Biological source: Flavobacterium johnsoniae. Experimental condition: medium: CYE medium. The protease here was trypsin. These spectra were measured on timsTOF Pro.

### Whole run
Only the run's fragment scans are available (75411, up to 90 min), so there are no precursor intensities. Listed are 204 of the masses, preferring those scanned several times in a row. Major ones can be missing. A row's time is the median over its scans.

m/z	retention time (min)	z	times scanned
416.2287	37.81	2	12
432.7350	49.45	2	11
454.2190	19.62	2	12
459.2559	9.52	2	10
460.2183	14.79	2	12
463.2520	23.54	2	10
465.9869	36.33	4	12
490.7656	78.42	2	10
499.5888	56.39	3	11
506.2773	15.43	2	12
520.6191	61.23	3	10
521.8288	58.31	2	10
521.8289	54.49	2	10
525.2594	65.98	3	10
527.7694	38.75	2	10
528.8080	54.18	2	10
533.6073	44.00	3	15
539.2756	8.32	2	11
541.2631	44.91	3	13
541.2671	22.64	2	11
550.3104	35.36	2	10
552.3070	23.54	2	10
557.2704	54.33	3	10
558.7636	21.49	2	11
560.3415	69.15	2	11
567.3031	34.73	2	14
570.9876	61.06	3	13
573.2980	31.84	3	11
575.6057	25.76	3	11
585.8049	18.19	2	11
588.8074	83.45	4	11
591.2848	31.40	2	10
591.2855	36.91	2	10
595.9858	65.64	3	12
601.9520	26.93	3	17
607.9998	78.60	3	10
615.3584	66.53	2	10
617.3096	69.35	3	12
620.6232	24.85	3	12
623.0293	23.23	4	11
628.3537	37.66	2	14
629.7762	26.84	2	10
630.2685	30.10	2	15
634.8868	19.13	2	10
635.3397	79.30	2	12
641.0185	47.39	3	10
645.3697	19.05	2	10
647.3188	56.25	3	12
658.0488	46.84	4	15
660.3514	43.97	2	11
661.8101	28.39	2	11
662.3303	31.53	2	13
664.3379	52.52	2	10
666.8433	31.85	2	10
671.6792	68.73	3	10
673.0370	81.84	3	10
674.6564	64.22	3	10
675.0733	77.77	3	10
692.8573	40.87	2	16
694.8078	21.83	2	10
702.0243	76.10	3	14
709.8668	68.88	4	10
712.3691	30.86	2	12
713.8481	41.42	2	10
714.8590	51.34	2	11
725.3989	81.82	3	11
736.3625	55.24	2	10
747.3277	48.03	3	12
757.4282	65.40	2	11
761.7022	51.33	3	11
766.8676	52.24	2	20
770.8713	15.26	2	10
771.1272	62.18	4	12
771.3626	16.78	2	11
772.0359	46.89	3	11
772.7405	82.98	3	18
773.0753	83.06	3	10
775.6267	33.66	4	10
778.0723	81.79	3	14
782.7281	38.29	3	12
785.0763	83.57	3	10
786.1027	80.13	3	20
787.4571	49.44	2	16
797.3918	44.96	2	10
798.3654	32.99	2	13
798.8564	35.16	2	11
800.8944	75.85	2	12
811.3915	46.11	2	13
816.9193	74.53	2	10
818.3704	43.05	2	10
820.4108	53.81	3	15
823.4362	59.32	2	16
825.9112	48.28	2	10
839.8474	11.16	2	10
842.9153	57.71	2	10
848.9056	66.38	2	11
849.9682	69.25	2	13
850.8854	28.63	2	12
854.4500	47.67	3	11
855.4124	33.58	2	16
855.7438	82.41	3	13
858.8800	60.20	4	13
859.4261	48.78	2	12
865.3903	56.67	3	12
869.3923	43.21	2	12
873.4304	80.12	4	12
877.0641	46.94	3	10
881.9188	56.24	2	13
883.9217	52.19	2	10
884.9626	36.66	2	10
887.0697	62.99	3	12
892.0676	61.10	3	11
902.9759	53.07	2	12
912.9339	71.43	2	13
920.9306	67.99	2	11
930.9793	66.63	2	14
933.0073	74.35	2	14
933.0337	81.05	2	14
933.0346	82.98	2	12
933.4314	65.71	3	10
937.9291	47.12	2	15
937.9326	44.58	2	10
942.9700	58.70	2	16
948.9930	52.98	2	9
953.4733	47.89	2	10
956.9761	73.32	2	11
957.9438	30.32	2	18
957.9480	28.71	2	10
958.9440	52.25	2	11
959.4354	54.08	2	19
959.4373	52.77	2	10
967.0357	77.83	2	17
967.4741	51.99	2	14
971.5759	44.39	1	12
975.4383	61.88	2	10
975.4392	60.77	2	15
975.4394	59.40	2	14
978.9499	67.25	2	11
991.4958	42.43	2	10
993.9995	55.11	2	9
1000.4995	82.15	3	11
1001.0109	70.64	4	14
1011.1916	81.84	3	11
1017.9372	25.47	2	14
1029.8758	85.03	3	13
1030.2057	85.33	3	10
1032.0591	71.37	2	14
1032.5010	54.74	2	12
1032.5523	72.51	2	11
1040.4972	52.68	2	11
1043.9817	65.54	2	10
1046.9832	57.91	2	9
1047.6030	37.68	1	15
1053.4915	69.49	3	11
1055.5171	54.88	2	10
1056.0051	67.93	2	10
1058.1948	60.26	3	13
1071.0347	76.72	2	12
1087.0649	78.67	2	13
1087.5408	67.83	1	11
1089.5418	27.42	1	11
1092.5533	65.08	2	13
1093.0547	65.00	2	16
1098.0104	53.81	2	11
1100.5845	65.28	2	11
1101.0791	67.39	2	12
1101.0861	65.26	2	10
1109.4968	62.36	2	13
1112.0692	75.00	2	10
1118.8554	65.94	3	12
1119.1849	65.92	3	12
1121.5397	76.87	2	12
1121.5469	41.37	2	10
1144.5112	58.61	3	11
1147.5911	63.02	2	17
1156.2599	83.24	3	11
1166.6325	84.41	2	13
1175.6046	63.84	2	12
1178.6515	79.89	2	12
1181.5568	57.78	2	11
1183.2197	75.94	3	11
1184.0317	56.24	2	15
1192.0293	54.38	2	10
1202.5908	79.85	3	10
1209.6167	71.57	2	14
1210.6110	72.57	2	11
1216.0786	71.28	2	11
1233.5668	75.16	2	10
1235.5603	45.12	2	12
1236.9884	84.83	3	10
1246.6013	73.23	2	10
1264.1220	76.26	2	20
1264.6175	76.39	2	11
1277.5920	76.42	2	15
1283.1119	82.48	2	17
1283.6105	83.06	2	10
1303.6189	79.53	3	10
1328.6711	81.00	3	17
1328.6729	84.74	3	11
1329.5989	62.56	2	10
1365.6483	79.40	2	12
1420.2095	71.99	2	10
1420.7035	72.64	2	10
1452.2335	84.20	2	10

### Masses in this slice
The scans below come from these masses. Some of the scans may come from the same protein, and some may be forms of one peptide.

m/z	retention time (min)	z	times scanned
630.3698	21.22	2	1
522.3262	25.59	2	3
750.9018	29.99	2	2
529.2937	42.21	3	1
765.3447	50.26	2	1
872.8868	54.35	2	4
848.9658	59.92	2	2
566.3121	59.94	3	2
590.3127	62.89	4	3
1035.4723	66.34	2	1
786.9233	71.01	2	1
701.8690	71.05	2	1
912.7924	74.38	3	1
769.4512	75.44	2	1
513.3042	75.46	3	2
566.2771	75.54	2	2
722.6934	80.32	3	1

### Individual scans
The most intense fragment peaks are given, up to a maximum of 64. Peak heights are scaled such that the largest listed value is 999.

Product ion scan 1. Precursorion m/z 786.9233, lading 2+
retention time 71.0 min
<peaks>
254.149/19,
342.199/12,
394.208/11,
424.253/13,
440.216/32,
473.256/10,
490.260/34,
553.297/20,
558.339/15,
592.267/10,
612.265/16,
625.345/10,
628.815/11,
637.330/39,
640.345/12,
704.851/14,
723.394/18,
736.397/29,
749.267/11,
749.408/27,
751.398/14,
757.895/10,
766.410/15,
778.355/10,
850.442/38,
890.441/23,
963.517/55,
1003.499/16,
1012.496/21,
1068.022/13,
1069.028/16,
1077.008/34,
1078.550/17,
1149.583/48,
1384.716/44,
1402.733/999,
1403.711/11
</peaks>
Best match: AVPGVADLNVFGGQTK
Assignment confidence: confident, 99%
Ions assigned:
1402.733 y14+
963.517 y9+
1149.583 y11+
1384.716 y14-H2O+
637.330 y6+
850.442 y8+
490.260 y5+
736.397 y7+
553.297 internal PGVADL
254.149 internal VPG
723.394 b8+
1078.550 y10+
751.398 y15++
424.253 b5+
473.256 y9-H2O++

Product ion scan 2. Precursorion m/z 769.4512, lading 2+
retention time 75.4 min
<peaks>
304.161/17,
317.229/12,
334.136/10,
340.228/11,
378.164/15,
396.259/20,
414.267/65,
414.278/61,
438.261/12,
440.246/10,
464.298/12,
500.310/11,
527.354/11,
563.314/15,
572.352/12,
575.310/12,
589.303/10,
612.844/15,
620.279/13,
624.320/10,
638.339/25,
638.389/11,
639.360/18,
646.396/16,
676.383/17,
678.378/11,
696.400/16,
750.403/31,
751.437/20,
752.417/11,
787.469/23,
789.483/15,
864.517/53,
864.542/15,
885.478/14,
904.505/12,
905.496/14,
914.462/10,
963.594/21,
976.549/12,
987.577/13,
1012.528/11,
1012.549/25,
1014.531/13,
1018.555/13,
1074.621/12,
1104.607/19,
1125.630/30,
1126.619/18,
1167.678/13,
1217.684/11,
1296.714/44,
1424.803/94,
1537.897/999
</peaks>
Best match: IKEGFVLLSSGLFK
Assignment confidence: confident, 99%
Ions assigned:
1537.897 prec+
1424.803 y13+
864.517 y8+
1296.714 y12+
638.339 y6+
787.469 b7+
963.594 y9+
751.437 y7+
696.400 b13++
1167.678 y11+
987.577 b9+
575.310 b5+
1074.621 b10+

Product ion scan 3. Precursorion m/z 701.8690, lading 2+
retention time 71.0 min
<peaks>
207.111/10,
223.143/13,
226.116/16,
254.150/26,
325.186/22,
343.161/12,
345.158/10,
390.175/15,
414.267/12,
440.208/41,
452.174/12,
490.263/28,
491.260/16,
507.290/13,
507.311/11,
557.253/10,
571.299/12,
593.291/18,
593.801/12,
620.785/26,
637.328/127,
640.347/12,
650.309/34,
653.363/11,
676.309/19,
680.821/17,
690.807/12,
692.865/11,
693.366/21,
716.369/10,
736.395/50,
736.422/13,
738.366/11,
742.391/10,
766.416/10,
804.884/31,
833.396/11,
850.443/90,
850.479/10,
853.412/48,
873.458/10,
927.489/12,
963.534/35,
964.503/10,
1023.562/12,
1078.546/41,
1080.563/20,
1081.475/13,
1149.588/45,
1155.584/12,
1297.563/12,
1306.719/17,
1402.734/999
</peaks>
Compared with scan 1, this peptide measures about 170.11 Da lighter. The peaks in common include that scan's y5+, y6+, y7+, y8+, y9+, y10+ and y11+. Moved by the same mass: scan 1's b5+ to 254.150 (b3+ here).
Best match: PGVADLNVFGGQTK
Assignment confidence: confident, 99%
Ions assigned:
1402.734 prec+
637.328 y6+
850.443 y8+
736.395 y7+
1149.588 y11+
1078.546 y10+
440.208 b5+
963.534 y9+
650.309 b7-NH3+
490.263 y5+
254.150 b3+
325.186 b4+
693.366 prec-NH3++
390.175 internal FGGQ
1155.584 b12+
343.161 internal DLN
692.865 prec-H2O++
766.416 b8+

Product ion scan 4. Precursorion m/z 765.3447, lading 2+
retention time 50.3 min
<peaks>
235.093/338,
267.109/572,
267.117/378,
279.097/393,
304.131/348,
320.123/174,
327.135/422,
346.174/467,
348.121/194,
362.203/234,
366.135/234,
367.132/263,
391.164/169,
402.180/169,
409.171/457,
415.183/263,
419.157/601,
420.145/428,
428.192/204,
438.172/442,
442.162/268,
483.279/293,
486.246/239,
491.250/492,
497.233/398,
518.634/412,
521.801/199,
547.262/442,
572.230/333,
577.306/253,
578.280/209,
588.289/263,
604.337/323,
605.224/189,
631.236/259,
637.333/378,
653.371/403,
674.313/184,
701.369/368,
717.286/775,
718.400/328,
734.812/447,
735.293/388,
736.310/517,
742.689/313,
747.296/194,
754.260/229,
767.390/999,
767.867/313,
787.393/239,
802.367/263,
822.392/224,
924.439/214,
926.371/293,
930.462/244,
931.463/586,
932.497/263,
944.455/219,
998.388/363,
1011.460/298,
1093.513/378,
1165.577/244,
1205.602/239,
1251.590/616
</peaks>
Best match: YDSAYYYLEQSK
Assignment confidence: confident, 99%
Ions assigned:
767.390 y6+
1251.590 y10+
419.157 b4-H2O+
491.250 y4+
547.262 y8++
279.097 b2+
1093.513 y8+
604.337 y5+
926.371 b7+
930.462 y7+
362.203 y3+
366.135 b3+
348.121 b3-H2O+

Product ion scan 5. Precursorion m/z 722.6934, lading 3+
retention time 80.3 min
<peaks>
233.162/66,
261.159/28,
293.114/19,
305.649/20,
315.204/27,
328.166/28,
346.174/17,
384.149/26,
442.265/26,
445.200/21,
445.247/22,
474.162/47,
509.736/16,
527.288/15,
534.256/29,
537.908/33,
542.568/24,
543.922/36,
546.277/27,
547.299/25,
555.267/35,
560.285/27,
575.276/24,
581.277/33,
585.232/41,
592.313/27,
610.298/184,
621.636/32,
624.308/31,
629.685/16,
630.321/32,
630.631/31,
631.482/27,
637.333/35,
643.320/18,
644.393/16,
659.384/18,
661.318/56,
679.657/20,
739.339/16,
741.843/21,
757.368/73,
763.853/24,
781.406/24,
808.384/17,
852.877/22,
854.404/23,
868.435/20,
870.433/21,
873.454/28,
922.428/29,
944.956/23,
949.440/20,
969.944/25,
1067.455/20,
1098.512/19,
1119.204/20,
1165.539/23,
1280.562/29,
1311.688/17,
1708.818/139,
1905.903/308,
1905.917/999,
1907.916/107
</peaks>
Best match: LFPTFVTDFNNLFPNDHK
Assignment confidence: probable, 90%
Ions assigned:
1905.917 y16+
610.298 y5+
757.368 y6+
233.162 a2+
661.318 internal PTFVTD
261.159 b2+
328.166 internal FPT-H2O
944.956 y16-NH3++
854.404 y14++
1165.539 b10-NH3+
870.433 y7+
305.649 y5++
1098.512 y9+
346.174 internal FPT
739.339 y6-H2O+

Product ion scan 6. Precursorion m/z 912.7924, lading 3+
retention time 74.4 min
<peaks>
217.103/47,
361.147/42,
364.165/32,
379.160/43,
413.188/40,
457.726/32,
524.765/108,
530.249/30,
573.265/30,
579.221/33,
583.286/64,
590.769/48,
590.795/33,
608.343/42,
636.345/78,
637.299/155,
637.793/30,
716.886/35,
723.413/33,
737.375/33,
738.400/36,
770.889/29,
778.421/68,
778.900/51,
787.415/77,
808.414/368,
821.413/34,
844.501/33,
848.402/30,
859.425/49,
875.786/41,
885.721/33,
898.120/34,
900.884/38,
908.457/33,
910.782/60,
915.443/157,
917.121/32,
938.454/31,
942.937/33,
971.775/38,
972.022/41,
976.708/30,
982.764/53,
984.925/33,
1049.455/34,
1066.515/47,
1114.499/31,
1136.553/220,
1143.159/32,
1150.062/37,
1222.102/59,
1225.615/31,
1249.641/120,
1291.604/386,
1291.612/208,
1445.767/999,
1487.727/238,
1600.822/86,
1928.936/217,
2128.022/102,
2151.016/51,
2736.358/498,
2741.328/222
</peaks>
Best match: VHQGITYNYSQPVIDNVAESVAGFK
Assignment confidence: probable, 90%
Ions assigned:
1445.767 y14+
2736.358 prec+
1291.604 b11+
808.414 y8+
1487.727 b13+
1136.553 y11+
1928.936 b17+
915.443 b16++
637.299 b11-H2O++
1249.641 y12+
1600.822 b14+
636.345 b6+
787.415 y15++
778.421 y15-H2O++
1222.102 b23++
778.900 y15-NH3++
379.160 internal TYN
608.343 y6+
361.147 internal TYN-H2O
737.375 y7+
530.249 b9-NH3++
573.265 b10-H2O++
637.793 b11-NH3++

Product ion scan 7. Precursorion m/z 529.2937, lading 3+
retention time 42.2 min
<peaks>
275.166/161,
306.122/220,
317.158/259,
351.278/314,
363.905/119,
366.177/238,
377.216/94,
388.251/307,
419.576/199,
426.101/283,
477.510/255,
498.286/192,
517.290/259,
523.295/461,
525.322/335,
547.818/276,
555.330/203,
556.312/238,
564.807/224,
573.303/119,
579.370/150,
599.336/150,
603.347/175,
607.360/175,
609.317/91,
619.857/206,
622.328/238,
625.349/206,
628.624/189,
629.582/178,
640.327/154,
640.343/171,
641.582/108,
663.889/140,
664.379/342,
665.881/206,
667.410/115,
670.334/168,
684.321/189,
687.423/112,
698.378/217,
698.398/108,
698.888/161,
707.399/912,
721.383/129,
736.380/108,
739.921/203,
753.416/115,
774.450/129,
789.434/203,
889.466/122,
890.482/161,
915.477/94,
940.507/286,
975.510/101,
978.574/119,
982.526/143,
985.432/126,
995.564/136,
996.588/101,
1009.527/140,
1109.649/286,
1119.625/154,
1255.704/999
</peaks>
Best match: ATSAFINKIDHIQK
Assignment confidence: confident, 99%
Ions assigned:
1255.704 y10+
707.399 y12++
523.295 prec-H2O+++
525.322 y4+
388.251 y3+
366.177 internal IDH
622.328 y5-H2O+
619.857 y10-NH3++
498.286 y8++
640.343 y5+
275.166 y2+
698.888 y12-NH3++
663.889 y11++
995.564 y8+
573.303 b6-H2O+
753.416 y6+
698.398 y12-H2O++
377.216 y6++

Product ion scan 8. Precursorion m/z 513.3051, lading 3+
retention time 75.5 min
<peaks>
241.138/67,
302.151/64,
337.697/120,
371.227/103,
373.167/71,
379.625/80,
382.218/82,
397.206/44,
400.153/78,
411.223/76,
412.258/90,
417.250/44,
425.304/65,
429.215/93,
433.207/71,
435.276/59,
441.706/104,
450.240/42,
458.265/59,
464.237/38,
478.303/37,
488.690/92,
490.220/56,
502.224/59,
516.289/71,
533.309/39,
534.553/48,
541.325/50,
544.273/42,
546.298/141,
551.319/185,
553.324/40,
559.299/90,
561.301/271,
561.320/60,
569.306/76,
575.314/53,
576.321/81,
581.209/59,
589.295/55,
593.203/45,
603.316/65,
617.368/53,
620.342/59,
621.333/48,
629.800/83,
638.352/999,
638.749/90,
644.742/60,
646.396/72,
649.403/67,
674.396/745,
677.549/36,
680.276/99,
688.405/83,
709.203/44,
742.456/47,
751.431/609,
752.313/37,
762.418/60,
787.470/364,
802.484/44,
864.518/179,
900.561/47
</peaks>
The same neutral mass as scan 2, in a different charge state and at about the same time. Recurring here: scan 2's b5+, b7+, y6+, y7+ and y8+.
Best match: IKEGFVLLSSGLFK
Assignment confidence: probable, 90%
Ions assigned:
638.352 y6+
674.396 b6+
751.431 y7+
787.470 b7+
551.319 y5+
864.518 y8+
337.697 b6++
371.227 b3+
411.223 b4-NH3+
646.396 a6+
433.207 internal EGFV
620.342 y6-H2O+
575.314 b5+
621.333 y6-NH3+
900.561 b8+
417.250 internal GFVL
533.309 y5-H2O+

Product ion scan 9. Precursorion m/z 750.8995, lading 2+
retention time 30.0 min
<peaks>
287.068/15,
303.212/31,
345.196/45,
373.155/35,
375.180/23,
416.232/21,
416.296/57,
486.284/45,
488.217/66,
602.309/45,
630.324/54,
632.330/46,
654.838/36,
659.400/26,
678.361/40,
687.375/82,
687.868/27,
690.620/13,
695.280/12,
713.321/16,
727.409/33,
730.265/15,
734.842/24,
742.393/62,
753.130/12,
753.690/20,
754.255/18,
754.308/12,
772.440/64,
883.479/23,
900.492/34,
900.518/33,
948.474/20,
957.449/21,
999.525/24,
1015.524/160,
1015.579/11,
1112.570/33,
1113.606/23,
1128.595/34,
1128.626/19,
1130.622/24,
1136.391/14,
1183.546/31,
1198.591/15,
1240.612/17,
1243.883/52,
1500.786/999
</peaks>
Best match: GALMIDQNQNIKR
Assignment confidence: confident, 99%
Ions assigned:
1500.786 prec+
1015.524 y8+
488.217 internal MIDQ
772.440 y6+
742.393 prec-NH3++
416.296 y3+
630.324 y10++
678.361 y11-NH3++
654.838 b12-H2O++
900.492 y7+
303.212 y2+
883.479 y7-NH3+
1128.626 y9+
1198.591 b11+

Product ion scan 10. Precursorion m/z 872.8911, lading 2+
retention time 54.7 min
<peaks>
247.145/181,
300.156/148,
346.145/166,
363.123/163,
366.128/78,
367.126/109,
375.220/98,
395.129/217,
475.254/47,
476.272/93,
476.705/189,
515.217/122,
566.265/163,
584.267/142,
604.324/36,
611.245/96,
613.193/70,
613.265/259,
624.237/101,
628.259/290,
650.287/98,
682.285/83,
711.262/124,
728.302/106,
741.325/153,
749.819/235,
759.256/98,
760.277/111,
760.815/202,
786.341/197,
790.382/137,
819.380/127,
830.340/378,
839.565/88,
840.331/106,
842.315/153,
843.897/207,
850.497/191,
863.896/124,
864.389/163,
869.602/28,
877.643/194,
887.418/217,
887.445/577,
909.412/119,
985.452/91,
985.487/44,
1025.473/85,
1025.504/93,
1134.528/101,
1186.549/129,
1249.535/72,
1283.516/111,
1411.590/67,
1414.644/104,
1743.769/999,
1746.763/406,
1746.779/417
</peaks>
Best match: VFSYDDMPEGQTDLK
Assignment confidence: confident, 99%
Ions assigned:
887.445 y8+
749.819 y13++
247.145 b2+
864.389 prec-NH3++
790.382 y7+
863.896 prec-H2O++
840.331 b7-H2O+
375.220 y3+
476.272 y4+
1411.590 y12+
604.324 y5+

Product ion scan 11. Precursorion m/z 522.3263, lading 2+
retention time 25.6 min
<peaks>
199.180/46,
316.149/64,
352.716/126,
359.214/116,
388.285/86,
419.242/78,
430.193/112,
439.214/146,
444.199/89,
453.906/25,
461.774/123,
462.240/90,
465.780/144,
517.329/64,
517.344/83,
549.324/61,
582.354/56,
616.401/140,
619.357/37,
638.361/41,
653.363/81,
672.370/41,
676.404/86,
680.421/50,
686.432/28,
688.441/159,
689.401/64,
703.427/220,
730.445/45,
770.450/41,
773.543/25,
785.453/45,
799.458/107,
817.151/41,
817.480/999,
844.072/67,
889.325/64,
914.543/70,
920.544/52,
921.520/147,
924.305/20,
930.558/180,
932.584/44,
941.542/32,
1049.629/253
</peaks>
Best match: ILNSVELKK
Assignment confidence: confident, 99%
Ions assigned:
817.480 y7+
703.427 y6+
930.558 y8+
465.780 y8++
616.401 y5+
430.193 internal NSVE
799.458 y7-H2O+
388.285 y3+
316.149 internal SVE
517.329 y4+
199.180 a2+
638.361 b6-H2O+

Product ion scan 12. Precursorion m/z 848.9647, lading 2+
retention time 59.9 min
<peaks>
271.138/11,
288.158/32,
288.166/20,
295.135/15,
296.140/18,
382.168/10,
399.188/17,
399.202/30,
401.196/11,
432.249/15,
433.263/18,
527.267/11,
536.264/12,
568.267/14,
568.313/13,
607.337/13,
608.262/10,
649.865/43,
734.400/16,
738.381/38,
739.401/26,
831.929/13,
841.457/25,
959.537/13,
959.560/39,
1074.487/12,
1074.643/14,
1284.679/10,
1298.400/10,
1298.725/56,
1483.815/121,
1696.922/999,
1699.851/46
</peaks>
Best match: NVGQPEISVILDREK
Assignment confidence: probable, 90%
Ions assigned:
1696.922 prec+
1483.815 y13+
1298.725 y11+
649.865 y11++
959.560 y8+
738.381 b7+
399.202 b4+
432.249 y3+
271.138 b3+
382.168 b4-NH3+
608.262 b6-NH3+

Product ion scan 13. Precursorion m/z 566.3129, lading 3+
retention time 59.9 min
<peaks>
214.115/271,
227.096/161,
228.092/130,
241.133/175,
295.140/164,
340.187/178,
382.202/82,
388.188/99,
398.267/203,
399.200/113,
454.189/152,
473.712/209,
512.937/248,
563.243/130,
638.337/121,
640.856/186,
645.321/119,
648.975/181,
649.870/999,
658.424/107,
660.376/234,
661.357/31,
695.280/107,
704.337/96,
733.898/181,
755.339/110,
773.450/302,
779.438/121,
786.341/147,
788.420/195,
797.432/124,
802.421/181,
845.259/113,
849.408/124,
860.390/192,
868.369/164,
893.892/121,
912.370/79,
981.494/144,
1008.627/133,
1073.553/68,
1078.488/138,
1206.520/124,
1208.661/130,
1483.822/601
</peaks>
Same neutral mass as scan 12, at another charge and at about the same time. The peaks in common include that scan's b4+, y11++ and y13+.
Best match: NVGQPEISVILDREK
Assignment confidence: probable, 90%
Ions assigned:
649.870 y11++
1483.822 y13+
773.450 y6+
214.115 b2+
660.376 y5+
640.856 y11-H2O++
733.898 y13-NH3++
340.187 internal PEI
399.200 b4+

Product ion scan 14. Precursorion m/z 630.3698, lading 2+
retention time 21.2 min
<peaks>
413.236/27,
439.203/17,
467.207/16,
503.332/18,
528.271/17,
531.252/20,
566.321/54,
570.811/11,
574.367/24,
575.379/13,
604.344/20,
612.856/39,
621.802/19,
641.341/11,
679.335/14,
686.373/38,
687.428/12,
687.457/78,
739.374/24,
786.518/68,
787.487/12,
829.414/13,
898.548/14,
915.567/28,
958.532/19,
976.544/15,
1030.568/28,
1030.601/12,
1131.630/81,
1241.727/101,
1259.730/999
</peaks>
Best match: KTDEVIASLKR
Assignment confidence: confident, 99%
Ions assigned:
1259.730 prec+
1131.630 y10+
687.457 y6+
786.518 y7+
566.321 y10++
686.373 b6+
915.567 y8+
574.367 y5+
503.332 y4+
898.548 y8-NH3+
1030.601 y9+

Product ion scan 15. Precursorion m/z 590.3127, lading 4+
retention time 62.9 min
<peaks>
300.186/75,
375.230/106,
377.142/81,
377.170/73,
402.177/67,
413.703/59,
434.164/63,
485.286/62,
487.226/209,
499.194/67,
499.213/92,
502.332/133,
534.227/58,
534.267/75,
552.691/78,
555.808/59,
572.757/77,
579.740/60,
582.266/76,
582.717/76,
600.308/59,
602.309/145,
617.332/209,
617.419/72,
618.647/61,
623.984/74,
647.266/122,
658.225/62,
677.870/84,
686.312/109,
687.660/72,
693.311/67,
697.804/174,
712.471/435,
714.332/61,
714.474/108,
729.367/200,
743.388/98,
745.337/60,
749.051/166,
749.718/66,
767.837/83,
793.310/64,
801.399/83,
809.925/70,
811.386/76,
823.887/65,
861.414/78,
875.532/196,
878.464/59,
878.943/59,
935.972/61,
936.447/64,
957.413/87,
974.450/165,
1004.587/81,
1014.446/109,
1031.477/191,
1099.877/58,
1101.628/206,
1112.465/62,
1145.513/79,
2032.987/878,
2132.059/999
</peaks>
Best match: IIVYDHNC[Carbamidomethyl]NKPEYPLTILR
Assignment confidence: confident, 99%
Ions assigned:
2132.059 y17+
2032.987 y16+
712.471 y6+
1101.628 y9+
875.532 y7+
749.051 y18+++
502.332 y4+
743.388 y12-H2O++
1004.587 y8+
623.984 y15+++
823.887 b13++

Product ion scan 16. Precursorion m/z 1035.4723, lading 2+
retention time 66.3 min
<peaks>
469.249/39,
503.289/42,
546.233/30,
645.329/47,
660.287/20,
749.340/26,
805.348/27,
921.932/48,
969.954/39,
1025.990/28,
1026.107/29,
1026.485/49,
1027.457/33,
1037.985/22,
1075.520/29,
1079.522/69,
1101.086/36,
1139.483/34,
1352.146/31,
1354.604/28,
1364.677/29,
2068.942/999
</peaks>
Best match: MPPGYTTGWTGEFENQVR
Assignment confidence: probable, 90%
Ions assigned:
1079.522 y9+
1026.485 prec-H2O++
645.329 y5+
969.954 y17++
546.233 b5+
805.348 b8+

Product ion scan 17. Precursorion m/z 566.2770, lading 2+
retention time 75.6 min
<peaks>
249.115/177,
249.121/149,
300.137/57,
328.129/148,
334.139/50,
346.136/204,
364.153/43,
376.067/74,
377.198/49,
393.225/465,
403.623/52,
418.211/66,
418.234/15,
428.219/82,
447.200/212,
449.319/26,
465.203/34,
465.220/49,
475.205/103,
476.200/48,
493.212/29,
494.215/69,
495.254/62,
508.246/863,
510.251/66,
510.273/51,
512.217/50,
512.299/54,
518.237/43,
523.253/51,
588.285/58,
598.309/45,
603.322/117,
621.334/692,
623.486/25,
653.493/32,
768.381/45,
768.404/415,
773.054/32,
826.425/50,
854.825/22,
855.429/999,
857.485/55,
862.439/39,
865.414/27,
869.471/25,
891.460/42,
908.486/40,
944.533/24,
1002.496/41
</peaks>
Best match: EFSFIDFAR
Assignment confidence: confident, 99%
Ions assigned:
855.429 y7+
508.246 y4+
621.334 y5+
393.225 y3+
768.404 y6+
346.136 b3-H2O+
249.121 a2+
603.322 y5-H2O+
428.219 y7++
495.254 internal FSFI
523.253 internal FIDF
334.139 internal DFA
364.153 b3+
1002.496 y8+
493.212 b4-H2O+

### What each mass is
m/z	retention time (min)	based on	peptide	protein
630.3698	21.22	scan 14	KTDEVIASLKR	DUF6377 domain-containing protein (A0A1M5QNF4)
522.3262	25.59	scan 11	ILNSVELKK	Protein BatD (A5FM10)
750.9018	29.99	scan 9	GALMIDQNQNIKR	Candidate beta-glycosidase Glycoside hydrolase family 30 (A5FJM4)
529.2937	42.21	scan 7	ATSAFINKIDHIQK	DUF6377 domain-containing protein (A0A1M5QNF4)
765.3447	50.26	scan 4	YDSAYYYLEQSK	DUF6377 domain-containing protein (A0A1M5QNF4)
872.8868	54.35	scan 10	VFSYDDMPEGQTDLK	Candidate beta-glycosidase Glycoside hydrolase family 30 (A5FJM4)
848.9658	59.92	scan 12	NVGQPEISVILDREK	Heavy metal efflux pump, CzcA family (A5FGC2)
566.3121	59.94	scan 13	NVGQPEISVILDREK	Heavy metal efflux pump, CzcA family (A5FGC2)
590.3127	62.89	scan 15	IIVYDHNC[Carbamidomethyl]NKPEYPLTILR	Candidate beta-glycosidase Glycoside hydrolase family 30 (A5FJM4)
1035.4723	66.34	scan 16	MPPGYTTGWTGEFENQVR	Heavy metal efflux pump, CzcA family (A5FGC2)
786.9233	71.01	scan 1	AVPGVADLNVFGGQTK	Heavy metal efflux pump, CzcA family (A5FGC2)
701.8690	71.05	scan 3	PGVADLNVFGGQTK	Heavy metal efflux pump, CzcA family (A5FGC2)
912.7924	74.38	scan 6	VHQGITYNYSQPVIDNVAESVAGFK	Heavy metal efflux pump, CzcA family (A5FGC2)
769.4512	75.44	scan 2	IKEGFVLLSSGLFK	DUF6377 domain-containing protein (A0A1M5QNF4)
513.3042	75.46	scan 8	IKEGFVLLSSGLFK	DUF6377 domain-containing protein (A0A1M5QNF4)
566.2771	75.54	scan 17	EFSFIDFAR	tyrS
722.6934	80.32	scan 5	LFPTFVTDFNNLFPNDHK	DUF6377 domain-containing protein (A0A1M5QNF4)

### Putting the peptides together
- Scans 1, 3, 6, 12, 13 and 16: 5 peptides of Heavy metal efflux pump, CzcA family (Fjoh_2731, A5FGC2). These scans cover residues 169-184, 651-675, 715-729 and 846-863 of its 1032 residues.
- Scans 2, 4, 5, 7, 8 and 14: 5 peptides of DUF6377 domain-containing protein (SAMN05444388_10787, A0A1M5QNF4). These scans cover residues 81-92, 109-122, 394-407, 417-427 and 448-465 of its 532 residues.
- Scans 9, 10 and 15: 3 peptides of Candidate beta-glycosidase Glycoside hydrolase family 30 (Fjoh_1566, A5FJM4). These scans cover residues 134-148, 271-289 and 384-396 of its 474 residues.